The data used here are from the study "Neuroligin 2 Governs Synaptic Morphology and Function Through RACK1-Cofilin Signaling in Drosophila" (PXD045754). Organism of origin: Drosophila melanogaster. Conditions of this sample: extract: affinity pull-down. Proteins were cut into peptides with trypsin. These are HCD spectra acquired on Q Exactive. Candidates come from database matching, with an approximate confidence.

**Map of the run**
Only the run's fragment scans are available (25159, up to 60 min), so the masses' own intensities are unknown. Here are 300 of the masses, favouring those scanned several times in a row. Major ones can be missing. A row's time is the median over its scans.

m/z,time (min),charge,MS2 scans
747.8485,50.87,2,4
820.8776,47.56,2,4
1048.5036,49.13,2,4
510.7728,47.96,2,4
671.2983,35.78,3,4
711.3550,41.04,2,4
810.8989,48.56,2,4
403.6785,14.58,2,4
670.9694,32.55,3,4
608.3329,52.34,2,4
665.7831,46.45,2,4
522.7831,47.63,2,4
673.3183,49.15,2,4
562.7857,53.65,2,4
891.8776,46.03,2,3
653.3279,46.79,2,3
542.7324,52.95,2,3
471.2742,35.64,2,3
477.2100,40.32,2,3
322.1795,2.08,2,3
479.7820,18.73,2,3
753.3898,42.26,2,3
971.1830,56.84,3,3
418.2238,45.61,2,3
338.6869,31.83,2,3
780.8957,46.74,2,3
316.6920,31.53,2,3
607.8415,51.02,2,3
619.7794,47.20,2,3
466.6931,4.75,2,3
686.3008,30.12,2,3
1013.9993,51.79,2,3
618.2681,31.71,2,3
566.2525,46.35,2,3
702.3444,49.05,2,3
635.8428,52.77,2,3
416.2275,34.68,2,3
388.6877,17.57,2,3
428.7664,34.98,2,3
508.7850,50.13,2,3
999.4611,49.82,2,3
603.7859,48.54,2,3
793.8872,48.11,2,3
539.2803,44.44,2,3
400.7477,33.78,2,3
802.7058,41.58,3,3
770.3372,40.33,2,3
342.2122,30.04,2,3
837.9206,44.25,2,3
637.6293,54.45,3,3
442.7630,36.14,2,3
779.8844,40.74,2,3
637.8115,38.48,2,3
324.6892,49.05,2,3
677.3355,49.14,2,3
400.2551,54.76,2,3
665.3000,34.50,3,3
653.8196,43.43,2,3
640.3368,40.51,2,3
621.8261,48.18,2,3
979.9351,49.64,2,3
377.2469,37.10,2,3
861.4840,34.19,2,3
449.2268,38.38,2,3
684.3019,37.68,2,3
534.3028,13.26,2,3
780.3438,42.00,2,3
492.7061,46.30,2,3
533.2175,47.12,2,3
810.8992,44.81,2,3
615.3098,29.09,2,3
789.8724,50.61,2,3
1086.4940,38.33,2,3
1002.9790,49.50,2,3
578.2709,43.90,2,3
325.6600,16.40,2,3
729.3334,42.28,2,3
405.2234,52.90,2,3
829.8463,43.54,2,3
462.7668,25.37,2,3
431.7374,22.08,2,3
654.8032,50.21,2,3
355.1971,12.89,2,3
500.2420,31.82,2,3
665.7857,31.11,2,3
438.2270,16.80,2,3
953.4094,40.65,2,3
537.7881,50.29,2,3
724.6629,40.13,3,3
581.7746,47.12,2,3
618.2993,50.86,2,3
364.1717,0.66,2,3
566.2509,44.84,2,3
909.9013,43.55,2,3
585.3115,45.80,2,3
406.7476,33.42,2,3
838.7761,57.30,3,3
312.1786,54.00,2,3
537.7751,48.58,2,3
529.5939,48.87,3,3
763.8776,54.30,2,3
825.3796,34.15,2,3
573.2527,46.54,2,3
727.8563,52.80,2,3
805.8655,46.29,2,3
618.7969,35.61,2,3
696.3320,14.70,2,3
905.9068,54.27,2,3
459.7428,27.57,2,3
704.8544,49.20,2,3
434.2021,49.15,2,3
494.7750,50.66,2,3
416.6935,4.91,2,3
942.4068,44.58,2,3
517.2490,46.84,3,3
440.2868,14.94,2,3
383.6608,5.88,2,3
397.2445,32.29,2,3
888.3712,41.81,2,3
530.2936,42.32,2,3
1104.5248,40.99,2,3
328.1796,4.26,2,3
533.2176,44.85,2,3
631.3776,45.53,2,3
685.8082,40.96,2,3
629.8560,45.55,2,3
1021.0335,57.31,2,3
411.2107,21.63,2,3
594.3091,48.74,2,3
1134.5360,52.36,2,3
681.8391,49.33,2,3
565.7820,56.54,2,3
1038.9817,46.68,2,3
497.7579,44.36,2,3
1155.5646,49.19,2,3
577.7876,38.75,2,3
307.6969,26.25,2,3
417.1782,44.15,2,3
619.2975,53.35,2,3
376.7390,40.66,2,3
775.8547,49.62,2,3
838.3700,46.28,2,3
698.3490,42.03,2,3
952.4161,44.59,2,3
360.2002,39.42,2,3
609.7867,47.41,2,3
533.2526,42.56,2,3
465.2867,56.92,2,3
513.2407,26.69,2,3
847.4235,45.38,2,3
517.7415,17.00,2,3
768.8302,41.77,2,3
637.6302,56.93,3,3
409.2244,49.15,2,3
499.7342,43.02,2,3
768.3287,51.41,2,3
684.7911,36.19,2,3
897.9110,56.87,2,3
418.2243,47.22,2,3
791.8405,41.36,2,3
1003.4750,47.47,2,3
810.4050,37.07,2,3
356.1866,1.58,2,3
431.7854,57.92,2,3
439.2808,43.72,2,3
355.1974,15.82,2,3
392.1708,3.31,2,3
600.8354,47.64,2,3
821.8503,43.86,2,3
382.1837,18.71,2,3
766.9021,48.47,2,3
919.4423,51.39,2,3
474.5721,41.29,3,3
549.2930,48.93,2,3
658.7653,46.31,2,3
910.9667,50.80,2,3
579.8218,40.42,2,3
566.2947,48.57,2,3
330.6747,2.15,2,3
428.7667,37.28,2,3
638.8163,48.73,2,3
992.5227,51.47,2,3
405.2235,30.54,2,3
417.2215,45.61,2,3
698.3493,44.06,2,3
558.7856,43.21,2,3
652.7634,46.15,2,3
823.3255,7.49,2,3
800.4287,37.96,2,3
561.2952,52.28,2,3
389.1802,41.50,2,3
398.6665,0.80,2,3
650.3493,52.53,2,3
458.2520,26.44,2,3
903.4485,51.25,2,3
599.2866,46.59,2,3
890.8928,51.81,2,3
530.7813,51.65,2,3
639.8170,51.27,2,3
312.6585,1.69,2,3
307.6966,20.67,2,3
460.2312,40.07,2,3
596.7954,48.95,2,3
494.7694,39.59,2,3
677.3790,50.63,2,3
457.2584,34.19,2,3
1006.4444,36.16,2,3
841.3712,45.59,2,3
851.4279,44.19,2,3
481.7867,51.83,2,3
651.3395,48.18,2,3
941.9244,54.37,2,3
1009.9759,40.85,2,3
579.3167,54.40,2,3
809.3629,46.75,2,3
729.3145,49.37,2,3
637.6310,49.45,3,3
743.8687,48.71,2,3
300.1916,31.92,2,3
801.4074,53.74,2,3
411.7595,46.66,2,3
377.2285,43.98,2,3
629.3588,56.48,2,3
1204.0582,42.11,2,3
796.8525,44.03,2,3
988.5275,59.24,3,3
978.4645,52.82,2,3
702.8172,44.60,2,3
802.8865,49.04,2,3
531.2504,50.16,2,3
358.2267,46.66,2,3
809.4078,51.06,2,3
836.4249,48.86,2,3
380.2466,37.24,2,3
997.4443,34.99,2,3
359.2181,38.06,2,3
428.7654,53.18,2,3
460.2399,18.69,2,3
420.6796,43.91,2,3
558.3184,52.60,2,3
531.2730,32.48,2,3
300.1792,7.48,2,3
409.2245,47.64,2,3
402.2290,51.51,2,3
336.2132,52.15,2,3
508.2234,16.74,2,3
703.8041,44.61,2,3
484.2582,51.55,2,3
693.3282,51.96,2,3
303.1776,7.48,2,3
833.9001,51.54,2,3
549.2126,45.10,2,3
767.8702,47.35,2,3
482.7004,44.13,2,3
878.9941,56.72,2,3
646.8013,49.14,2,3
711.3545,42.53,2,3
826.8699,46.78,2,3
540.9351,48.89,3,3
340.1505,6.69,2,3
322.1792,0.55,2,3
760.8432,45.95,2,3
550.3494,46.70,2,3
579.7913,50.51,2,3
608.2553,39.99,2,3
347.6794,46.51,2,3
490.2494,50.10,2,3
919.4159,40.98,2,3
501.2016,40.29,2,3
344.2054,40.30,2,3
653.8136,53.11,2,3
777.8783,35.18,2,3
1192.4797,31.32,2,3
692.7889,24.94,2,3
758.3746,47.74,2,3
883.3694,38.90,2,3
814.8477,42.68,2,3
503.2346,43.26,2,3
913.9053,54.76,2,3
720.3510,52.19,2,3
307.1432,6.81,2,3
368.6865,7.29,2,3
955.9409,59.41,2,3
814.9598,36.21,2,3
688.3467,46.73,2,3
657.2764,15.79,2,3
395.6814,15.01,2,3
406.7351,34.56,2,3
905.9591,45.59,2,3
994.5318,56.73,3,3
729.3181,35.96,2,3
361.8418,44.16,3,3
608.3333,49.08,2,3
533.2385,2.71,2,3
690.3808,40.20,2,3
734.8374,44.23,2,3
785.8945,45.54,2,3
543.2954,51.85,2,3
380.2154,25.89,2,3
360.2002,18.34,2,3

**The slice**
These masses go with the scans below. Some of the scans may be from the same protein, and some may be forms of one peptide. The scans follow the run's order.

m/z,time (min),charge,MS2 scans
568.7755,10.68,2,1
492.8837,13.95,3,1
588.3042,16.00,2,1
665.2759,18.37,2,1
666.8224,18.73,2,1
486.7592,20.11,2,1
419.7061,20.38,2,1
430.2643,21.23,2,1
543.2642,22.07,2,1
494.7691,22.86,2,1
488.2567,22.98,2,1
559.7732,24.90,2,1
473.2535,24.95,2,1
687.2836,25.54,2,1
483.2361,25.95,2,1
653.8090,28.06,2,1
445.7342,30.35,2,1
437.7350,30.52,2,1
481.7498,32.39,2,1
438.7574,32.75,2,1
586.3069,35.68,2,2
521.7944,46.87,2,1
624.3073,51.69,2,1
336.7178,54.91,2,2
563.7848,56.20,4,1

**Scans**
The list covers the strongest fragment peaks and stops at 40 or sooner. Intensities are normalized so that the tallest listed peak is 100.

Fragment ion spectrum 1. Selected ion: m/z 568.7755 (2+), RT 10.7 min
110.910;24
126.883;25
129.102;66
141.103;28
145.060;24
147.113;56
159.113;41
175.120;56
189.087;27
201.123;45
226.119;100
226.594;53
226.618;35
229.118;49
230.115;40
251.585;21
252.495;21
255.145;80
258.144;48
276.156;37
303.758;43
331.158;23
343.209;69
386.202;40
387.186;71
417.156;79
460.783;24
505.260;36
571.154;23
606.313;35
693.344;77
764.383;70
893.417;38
Ion assignments: 147.11 y1, 276.16 y2, 505.26 y4, 606.31 y5, 693.34 y6, 764.38 y7, 893.42 y8, 145.06 b2, 129.10 y1-H2O, 258.14 y2-H2O, 386.20 y3-H2O, 387.19 y3-NH3, 226.12 b3-H2O, 189.09 int(ST), 201.12 int(VE-CO), 229.12 int(VE), 230.12 int(TQ)
Hits:
1. GSVEASTTQEK	almost certain, 99%

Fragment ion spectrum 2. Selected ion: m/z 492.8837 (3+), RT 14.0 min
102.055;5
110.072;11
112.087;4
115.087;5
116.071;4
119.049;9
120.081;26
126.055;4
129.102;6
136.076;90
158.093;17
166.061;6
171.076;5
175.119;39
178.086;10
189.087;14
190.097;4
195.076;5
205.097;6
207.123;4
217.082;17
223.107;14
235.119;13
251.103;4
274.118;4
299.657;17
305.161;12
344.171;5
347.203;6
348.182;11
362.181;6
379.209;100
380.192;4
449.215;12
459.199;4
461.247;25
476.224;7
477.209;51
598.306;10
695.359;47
Ion assignments: 175.12 y1, 347.20 y3, 461.25 y4, 598.31 y5, 299.66 y5++, 695.36 y6, 348.18 y6++, 251.10 b2, 158.09 y1-NH3, 223.11 a2, 189.09 int(SE-CO), 207.12 int(PH-CO), 217.08 int(SE), 235.12 int(PH), 102.06 imm. E, 110.07 imm. H, 112.09 imm. R-NH3, 136.08 imm. Y
Hits:
1. YSETDADPHNATR	almost certain, 99%

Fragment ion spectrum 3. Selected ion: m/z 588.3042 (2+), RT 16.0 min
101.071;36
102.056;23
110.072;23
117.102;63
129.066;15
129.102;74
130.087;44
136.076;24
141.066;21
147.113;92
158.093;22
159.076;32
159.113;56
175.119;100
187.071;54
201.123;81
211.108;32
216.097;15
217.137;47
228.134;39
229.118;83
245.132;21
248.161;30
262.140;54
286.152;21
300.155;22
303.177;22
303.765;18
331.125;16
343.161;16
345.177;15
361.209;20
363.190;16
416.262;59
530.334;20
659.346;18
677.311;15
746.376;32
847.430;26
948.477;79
Ion assignments: 175.12 y1, 303.18 y2, 416.26 y3, 659.35 y5, 746.38 y6, 847.43 y7, 948.48 y8, 228.13 b2, 158.09 y1-NH3, 286.15 y2-NH3, 211.11 b2-NH3, 331.13 int(SQD), 101.07 imm. Q
Hits:
1. VQTTSQDLQR	almost certain, 99%

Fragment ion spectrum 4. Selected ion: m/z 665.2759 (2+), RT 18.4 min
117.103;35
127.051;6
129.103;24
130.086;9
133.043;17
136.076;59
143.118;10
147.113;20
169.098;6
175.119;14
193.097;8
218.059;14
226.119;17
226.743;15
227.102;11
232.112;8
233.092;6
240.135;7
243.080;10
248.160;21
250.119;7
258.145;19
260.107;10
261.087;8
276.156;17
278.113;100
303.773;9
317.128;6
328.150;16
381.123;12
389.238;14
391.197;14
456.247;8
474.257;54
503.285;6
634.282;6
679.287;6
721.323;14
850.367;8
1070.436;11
Ion assignments: 147.11 y1, 248.16 y2, 474.26 y4, 634.28 y5, 721.32 y6, 850.37 y7, 1070.44 y9, 260.11 b2, 317.13 b3, 129.10 y1-H2O, 130.09 y1-NH3, 456.25 y4-H2O, 232.11 a2, 328.15 int(PET), 381.12 int(C[Carbamidomethyl]GY), 133.04 imm. C(cam), 136.08 imm. Y
Hits:
1. VC[Carbamidomethyl]GYESC[Carbamidomethyl]PETK	almost certain, 99%

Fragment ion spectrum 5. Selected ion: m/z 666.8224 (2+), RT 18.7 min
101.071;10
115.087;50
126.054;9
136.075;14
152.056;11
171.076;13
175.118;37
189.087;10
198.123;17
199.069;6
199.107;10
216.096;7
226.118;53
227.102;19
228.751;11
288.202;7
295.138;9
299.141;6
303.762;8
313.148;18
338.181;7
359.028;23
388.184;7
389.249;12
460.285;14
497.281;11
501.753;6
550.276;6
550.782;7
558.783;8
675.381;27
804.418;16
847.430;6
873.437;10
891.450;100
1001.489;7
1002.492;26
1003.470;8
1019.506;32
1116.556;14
Ion assignments: 175.12 y1, 288.20 y2, 389.25 y3, 460.29 y4, 675.38 y6, 804.42 y7, 891.45 y8, 1019.51 y9, 1116.56 y10, 558.78 y10++, 873.44 y8-H2O, 1001.49 y9-H2O, 550.28 y10-NH3++, 199.07 b2-H2O, 189.09 a2, 198.12 int(PQ-CO), 216.10 int(QS), 226.12 int(PQ), 295.14 int(SPQ-H2O), 313.15 int(SPQ), 388.18 int(NTAT), 101.07 imm. Q, 550.78 y10-NH3++ isotope
Hits:
1. ESPQSENTATLR	almost certain, 99%

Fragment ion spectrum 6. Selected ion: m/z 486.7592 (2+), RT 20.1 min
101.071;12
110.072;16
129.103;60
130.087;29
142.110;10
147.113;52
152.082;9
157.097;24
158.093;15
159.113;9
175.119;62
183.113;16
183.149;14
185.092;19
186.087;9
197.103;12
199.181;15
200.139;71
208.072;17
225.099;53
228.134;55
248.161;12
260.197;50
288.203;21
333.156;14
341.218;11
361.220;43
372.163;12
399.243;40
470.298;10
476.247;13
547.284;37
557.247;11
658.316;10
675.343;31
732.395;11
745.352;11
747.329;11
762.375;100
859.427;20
Ion assignments: 175.12 y1, 361.22 y3, 476.25 y4, 547.28 y5, 675.34 y6, 762.38 y7, 859.43 y8, 158.09 y1-NH3, 658.32 y6-NH3, 745.35 y7-NH3, 183.15 a2, 101.07 imm. Q
Hits:
1. LPSQADSVR	almost certain, 99%

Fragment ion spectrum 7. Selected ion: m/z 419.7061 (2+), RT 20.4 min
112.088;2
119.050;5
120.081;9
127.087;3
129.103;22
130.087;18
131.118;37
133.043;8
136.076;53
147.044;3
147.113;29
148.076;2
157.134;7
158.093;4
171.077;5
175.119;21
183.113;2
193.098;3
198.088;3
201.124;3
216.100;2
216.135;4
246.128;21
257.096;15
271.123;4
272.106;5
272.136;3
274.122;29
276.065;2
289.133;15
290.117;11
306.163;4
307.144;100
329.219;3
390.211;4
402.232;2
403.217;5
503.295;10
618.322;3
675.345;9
Ion assignments: 175.12 y1, 390.21 y3, 503.30 y4, 618.32 y5, 675.35 y6, 158.09 y1-NH3, 272.14 y2-NH3, 193.10 a2, 112.09 imm. R-NH3, 136.08 imm. Y
Hits:
1. YGDLTNR	almost certain, 99%

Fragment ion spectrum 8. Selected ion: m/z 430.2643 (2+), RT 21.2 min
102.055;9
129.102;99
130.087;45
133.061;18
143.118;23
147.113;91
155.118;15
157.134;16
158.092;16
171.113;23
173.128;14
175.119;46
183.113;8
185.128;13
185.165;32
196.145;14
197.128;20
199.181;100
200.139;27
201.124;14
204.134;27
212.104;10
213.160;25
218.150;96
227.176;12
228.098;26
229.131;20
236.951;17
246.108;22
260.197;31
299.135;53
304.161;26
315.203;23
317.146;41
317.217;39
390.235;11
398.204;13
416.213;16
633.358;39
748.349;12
Ion assignments: 147.11 y1, 218.15 y2, 317.22 y3, 633.36 y7, 227.18 b2, 129.10 y1-H2O, 130.09 y1-NH3, 200.14 y2-H2O, 201.12 y2-NH3, 199.18 a2, 228.10 int(SGT-H2O), 246.11 int(SGT), 317.15 int(SGTA)
Hits:
1. IISGTAVAK	almost certain, 98%

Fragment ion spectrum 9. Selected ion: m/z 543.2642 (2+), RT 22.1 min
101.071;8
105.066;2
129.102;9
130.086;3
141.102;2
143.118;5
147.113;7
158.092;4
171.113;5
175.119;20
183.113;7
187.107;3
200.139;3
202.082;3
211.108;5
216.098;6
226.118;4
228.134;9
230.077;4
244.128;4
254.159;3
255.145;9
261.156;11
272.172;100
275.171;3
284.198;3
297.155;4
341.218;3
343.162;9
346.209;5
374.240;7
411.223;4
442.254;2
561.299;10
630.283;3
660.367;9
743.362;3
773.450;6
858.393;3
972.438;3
Ion assignments: 175.12 y1, 272.17 y2, 630.28 y5, 743.36 y6, 858.39 y7, 972.44 y8, 228.13 b2, 343.16 b3, 158.09 y1-NH3, 254.16 y2-H2O, 255.15 y2-NH3, 211.11 b2-NH3, 200.14 a2, 202.08 int(ND-CO), 230.08 int(ND)
Hits:
1. INDLNEDPR	almost certain, 99%

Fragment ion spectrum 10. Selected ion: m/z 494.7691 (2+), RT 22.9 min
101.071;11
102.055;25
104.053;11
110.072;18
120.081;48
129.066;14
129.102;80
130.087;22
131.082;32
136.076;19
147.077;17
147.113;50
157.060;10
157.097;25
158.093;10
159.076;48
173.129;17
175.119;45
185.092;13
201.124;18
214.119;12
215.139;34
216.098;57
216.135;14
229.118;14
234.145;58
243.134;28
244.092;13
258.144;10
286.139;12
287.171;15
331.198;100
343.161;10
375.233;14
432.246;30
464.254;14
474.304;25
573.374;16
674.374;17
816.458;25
Ion assignments: 147.11 y1, 234.15 y2, 331.20 y3, 432.25 y4, 674.37 y6, 159.08 b2, 216.10 b3, 129.10 y1-H2O, 130.09 y1-NH3, 216.14 y2-H2O, 131.08 a2, 157.10 int(GV), 185.09 int(PS), 201.12 int(VE-CO), 214.12 int(GGV), 215.14 int(IT), 229.12 int(VE), 243.13 int(EI), 286.14 int(GVE), 343.16 int(GGVE), 102.06 imm. E
Hits:
1. TGGVEITPSK	almost certain, 99%

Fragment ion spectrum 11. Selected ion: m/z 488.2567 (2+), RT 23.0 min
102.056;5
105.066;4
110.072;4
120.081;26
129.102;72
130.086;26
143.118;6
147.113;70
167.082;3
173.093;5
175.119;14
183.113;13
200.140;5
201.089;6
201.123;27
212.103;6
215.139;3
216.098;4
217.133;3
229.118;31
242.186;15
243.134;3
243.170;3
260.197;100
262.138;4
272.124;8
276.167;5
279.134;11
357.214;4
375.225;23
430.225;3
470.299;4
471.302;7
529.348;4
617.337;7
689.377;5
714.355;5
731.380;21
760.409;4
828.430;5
Ion assignments: 175.12 y1, 276.17 y2, 617.34 y5, 731.38 y6, 828.43 y7, 714.36 y6-NH3, 217.13 a2, 120.08 imm. F
Hits:
1. FPNQNVTR	highly likely, 90%

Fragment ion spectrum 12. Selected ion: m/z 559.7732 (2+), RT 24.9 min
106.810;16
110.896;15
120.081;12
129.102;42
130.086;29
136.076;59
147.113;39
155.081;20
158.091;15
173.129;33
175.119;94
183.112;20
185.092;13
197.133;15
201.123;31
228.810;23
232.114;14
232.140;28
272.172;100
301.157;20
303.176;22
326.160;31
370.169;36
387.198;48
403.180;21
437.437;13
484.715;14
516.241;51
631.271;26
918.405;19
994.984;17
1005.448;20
Ion assignments: 175.12 y1, 387.20 y3, 516.24 y4, 631.27 y5, 1005.45 y9, 201.12 b2, 158.09 y1-NH3, 370.17 y3-NH3, 183.11 b2-H2O, 173.13 a2, 403.18 int(SSLD)
Hits:
1. LSSSLDEPDR	highly likely, 90%

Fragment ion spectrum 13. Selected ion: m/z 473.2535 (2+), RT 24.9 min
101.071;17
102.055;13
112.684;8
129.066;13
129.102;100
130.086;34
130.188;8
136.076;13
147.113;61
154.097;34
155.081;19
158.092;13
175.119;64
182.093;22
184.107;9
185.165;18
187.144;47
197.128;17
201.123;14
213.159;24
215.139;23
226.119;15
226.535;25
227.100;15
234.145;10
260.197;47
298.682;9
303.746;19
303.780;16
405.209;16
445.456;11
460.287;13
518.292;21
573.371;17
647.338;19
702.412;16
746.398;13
Ion assignments: 175.12 y1, 405.21 y3, 518.29 y4, 647.34 y5, 746.40 y6, 158.09 y1-NH3, 182.09 b2-H2O, 101.07 a1, 102.06 imm. E
Hits:
1. QAVELTER	almost certain, 99%

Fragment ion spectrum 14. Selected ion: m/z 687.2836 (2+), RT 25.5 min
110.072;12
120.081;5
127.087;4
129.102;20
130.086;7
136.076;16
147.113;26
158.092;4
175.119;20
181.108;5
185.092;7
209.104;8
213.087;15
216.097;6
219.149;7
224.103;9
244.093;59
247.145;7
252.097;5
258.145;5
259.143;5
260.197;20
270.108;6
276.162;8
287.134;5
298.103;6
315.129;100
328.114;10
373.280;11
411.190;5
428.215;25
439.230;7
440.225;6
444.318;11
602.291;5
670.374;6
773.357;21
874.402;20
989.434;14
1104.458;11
Ion assignments: 175.12 y1, 276.16 y2, 439.23 y3, 602.29 y4, 773.36 y6, 874.40 y7, 989.43 y8, 1104.46 y9, 270.11 b3, 158.09 y1-NH3, 259.14 y2-NH3, 252.10 b3-H2O, 328.11 int(PDD), 136.08 imm. Y
Hits:
1. DGPDDTGNYYTR	almost certain, 99%

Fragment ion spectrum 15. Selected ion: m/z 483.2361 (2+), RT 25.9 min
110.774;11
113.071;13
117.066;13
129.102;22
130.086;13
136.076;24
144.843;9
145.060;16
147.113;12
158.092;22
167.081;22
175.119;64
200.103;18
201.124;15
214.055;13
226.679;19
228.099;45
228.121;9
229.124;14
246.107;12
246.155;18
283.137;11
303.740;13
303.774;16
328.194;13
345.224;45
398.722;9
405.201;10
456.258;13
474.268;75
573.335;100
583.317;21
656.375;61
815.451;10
Ion assignments: 175.12 y1, 246.16 y2, 345.22 y3, 474.27 y4, 573.34 y5, 145.06 b2, 246.11 b3, 158.09 y1-NH3, 328.19 y3-NH3, 456.26 y4-H2O, 229.12 y4-NH3++, 656.38 y6-CH4SO, 228.10 b3-H2O, 117.07 a2
Hits:
1. SGTM[Oxidation]VEVAR	highly likely, 90%

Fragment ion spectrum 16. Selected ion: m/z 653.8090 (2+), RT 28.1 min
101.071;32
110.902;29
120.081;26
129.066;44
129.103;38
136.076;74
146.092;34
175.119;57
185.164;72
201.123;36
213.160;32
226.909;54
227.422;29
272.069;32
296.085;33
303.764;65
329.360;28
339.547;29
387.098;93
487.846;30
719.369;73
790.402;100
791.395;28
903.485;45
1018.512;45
Ion assignments: 175.12 y1, 719.37 y6, 790.40 y7, 903.49 y8, 1018.51 y9, 272.07 b2-NH3, 387.10 b3-NH3, 101.07 a1, 201.12 int(SI)
Hits:
1. QC[Carbamidomethyl]DLASQESIR	almost certain, 99%

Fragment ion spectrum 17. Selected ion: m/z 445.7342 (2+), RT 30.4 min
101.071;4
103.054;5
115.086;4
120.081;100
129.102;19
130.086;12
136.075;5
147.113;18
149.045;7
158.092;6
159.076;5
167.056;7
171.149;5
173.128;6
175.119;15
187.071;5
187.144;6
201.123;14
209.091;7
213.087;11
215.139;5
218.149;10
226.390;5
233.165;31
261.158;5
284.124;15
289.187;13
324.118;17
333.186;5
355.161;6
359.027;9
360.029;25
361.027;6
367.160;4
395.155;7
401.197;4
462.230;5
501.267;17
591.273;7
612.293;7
Ion assignments: 147.11 y1, 218.15 y2, 289.19 y3, 501.27 y5, 261.16 b2, 129.10 y1-H2O, 130.09 y1-NH3, 201.12 y2-NH3, 612.29 y6-H2O, 233.17 a2, 159.08 int(DA-CO), 187.07 int(DA), 213.09 int(PD), 284.12 int(PDA), 355.16 int(PDAA), 120.08 imm. F
Hits:
1. FLEPDAAK	almost certain, 99%

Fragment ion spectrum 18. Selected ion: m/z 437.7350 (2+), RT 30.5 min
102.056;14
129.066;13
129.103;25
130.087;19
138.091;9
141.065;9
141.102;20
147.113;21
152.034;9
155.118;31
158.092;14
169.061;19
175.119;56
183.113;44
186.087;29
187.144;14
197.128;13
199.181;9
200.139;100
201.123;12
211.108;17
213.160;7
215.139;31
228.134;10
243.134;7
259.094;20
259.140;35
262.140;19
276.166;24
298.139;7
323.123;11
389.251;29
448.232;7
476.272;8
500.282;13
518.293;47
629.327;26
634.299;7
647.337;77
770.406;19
Ion assignments: 175.12 y1, 276.17 y2, 389.25 y3, 518.29 y4, 647.34 y5, 228.13 b2, 158.09 y1-NH3, 259.14 y2-NH3, 500.28 y4-H2O, 629.33 y5-H2O, 211.11 b2-NH3, 200.14 a2, 187.14 int(IT-CO), 197.13 int(IT-H2O), 215.14 int(IT), 243.13 int(LE), 259.09 int(EE), 102.06 imm. E
Hits:
1. NLEEITR	almost certain, 99%

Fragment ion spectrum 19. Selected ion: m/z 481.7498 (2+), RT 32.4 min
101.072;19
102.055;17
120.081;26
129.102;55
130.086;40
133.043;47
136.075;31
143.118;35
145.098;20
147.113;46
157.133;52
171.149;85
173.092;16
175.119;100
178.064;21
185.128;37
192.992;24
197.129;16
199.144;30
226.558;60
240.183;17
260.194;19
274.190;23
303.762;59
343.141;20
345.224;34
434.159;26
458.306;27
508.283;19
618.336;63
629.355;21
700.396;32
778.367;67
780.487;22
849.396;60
Ion assignments: 175.12 y1, 274.19 y2, 345.22 y3, 458.31 y4, 618.34 y5, 778.37 y6, 849.40 y7, 185.13 b2, 157.13 a2, 133.04 imm. C(cam)
Hits:
1. IAC[Carbamidomethyl]C[Carbamidomethyl]LAVR	almost certain, 99%

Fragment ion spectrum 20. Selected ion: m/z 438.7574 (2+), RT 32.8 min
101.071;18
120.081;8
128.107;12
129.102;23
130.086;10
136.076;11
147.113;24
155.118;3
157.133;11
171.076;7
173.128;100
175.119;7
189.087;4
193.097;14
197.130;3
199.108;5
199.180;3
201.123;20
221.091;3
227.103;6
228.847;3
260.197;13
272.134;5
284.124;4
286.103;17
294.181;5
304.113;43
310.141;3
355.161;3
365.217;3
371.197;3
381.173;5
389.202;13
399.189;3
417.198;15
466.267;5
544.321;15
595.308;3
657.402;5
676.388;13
Ion assignments: 147.11 y1, 260.20 y2, 676.39 y6, 201.12 b2, 389.20 b4, 129.10 y1-H2O, 130.09 y1-NH3, 173.13 a2, 171.08 int(ST-H2O), 189.09 int(ST), 286.10 int(STD-H2O), 304.11 int(STD), 417.20 int(STDI)
Hits:
1. TVSTDIIK	about even, 55%

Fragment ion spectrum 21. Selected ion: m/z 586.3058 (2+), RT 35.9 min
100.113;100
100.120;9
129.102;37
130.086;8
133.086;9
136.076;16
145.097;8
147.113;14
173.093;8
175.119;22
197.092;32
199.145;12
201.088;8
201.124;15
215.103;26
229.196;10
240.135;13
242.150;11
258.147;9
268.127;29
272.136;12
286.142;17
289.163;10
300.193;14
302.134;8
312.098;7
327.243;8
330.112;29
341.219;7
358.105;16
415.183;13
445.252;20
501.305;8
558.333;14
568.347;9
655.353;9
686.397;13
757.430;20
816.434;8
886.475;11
Ion assignments: 175.12 y1, 289.16 y2, 445.25 y4, 558.33 y5, 686.40 y6, 757.43 y7, 886.48 y8, 215.10 b2, 286.14 b3, 415.18 b4, 272.14 y2-NH3, 197.09 b2-H2O, 268.13 b3-H2O, 258.15 a3, 302.13 int(TAE)
Hits:
1. [Acetyl]-ATAEAQIGVNR	almost certain, 99%

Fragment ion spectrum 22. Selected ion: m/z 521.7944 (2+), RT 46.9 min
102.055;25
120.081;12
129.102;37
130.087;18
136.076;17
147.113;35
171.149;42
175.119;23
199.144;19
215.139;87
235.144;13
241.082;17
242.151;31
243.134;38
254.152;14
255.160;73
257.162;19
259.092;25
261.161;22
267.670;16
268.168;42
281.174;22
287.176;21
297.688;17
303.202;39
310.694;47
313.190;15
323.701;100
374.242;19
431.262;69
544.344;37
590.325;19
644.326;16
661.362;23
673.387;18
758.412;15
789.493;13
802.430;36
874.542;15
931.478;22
Ion assignments: 147.11 y1, 644.33 y6, 199.14 b2, 129.10 y1-H2O, 130.09 y1-NH3, 171.15 a2, 102.06 imm. E
Hits:
1. VVLSPAAEEK	highly likely, 90%
Likely interfering peptide: IEEEIGAGVK (2+, m/z 522.78): 243.13 b2, 303.20 y3, 374.24 y4, 431.26 y5, 544.34 y6, 673.39 y7, 802.43 y8, 931.48 y9

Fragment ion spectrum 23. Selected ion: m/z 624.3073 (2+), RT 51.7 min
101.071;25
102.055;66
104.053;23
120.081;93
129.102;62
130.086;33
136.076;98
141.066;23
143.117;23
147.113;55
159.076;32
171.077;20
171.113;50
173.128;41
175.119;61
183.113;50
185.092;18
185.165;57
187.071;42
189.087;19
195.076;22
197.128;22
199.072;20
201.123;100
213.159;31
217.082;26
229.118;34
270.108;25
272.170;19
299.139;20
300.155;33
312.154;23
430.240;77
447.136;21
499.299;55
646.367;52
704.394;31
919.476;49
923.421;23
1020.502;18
Ion assignments: 147.11 y1, 171.11 b2, 300.16 b3, 129.10 y1-H2O, 130.09 y1-NH3, 143.12 a2, 102.06 imm. E
Hits:
1. IGELSDEDLEK	highly likely, 90%

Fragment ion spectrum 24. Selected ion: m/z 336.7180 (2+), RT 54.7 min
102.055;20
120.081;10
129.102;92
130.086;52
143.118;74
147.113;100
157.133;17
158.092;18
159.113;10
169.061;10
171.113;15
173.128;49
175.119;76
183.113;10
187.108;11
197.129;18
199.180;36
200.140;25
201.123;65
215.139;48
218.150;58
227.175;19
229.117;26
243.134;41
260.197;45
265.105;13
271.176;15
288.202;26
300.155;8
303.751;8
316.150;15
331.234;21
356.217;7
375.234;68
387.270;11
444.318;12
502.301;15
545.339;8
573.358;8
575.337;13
Ion assignments: -
Hits: unknown

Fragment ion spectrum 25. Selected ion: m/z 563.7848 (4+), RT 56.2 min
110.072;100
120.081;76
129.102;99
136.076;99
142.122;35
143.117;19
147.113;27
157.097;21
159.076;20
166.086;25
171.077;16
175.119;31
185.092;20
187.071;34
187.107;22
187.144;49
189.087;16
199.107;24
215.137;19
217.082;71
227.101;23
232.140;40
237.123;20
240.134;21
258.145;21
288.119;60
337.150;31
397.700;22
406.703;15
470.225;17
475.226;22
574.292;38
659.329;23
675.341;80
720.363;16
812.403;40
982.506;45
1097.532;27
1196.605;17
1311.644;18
Ion assignments: 175.12 y1, 232.14 y2, 475.23 y4, 574.29 y5, 675.34 y6, 812.40 y7, 406.70 y7++, 982.51 y9, 1097.53 y10, 1196.61 y11, 1311.64 y12, 720.36 y13++, 215.14 b2, 397.70 y7-H2O++, 187.14 a2, 157.10 int(SP-CO), 159.08 int(DA-CO), 185.09 int(SP), 187.07 int(DA), 187.11 int(VS), 189.09 int(TD-CO), 199.11 int(PE-CO), 217.08 int(TD), 227.10 int(PE), 240.13 int(EK-H2O), 258.15 int(EK), 288.12 int(TDA), 470.23 int(PEKD), 110.07 imm. H
Hits:
1. ITDAVSPEKDVDGLHTVNEGR	almost certain, 99%

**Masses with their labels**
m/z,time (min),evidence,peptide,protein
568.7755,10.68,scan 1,GSVEASTTQEK,shot
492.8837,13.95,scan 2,YSETDADPHNATR,Desat1
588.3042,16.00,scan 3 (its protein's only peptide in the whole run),VQTTSQDLQR,Syx13 (rests on one peptide)
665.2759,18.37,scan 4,VC[Carbamidomethyl]GYESC[Carbamidomethyl]PETK,LManIV
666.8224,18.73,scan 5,ESPQSENTATLR,shot
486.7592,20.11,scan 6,LPSQADSVR,shot
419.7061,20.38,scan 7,YGDLTNR,shot
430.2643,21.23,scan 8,IISGTAVAK,pug
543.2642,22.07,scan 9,INDLNEDPR,pug
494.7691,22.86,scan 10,TGGVEITPSK,LManIV
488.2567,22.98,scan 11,FPNQNVTR,Cytochrome c oxidase subunit 6B1 (C1C592)
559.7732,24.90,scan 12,LSSSLDEPDR,CG8858
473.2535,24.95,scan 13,QAVELTER,shot
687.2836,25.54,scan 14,DGPDDTGNYYTR,Cyt-c1
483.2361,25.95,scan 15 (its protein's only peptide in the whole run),SGTM[Oxidation]VEVAR,GH08048p (Q9V9W4) (rests on one peptide)
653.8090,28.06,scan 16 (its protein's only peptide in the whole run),QC[Carbamidomethyl]DLASQESIR,NADP-retinol dehydrogenase (Q7JUS1) (rests on one peptide)
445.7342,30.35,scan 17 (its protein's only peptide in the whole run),FLEPDAAK,Cyp28a5 (rests on one peptide)
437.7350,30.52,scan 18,NLEEITR,pug
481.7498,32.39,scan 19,IAC[Carbamidomethyl]C[Carbamidomethyl]LAVR,CG8858
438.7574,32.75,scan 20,TVSTDIIK (uncertain),"Desat1, if the peptide is right"
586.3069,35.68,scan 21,[Acetyl]-ATAEAQIGVNR,eIF2gamma (or a close relative)
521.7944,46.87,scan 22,VVLSPAAEEK,pug
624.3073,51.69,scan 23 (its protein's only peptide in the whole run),IGELSDEDLEK,Dsor1 (rests on one peptide)
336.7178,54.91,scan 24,unlabelled,-
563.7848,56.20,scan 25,ITDAVSPEKDVDGLHTVNEGR,pug

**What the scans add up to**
- Scans 1, 5, 6, 7 and 13: 5 peptides of Short stop, isoform H (shot, A1Z9J3). These scans cover residues 5092-5100, 6860-6866, 7048-7059, 7481-7488 and 7600-7610 of its 8805 residues.
- Scans 4 and 10: 2 peptides of Alpha-mannosidase (LManIV, Q9VLI1). These scans cover residues 24-34 and 843-852 of its 978 residues.
- Scans 8, 9, 18, 22 and 25: 5 peptides of C-1-tetrahydrofolate synthase, cytoplasmic (pug, O96553). These scans cover residues 40-48, 119-127, 148-168, 234-240 and 872-881 of its 968 residues.
- Scans 12 and 19: 2 peptides of Proteasome-associated protein ECM29 homolog (CG8858, Q9V677). These scans cover residues 1181-1188 and 1576-1585 of its 1890 residues.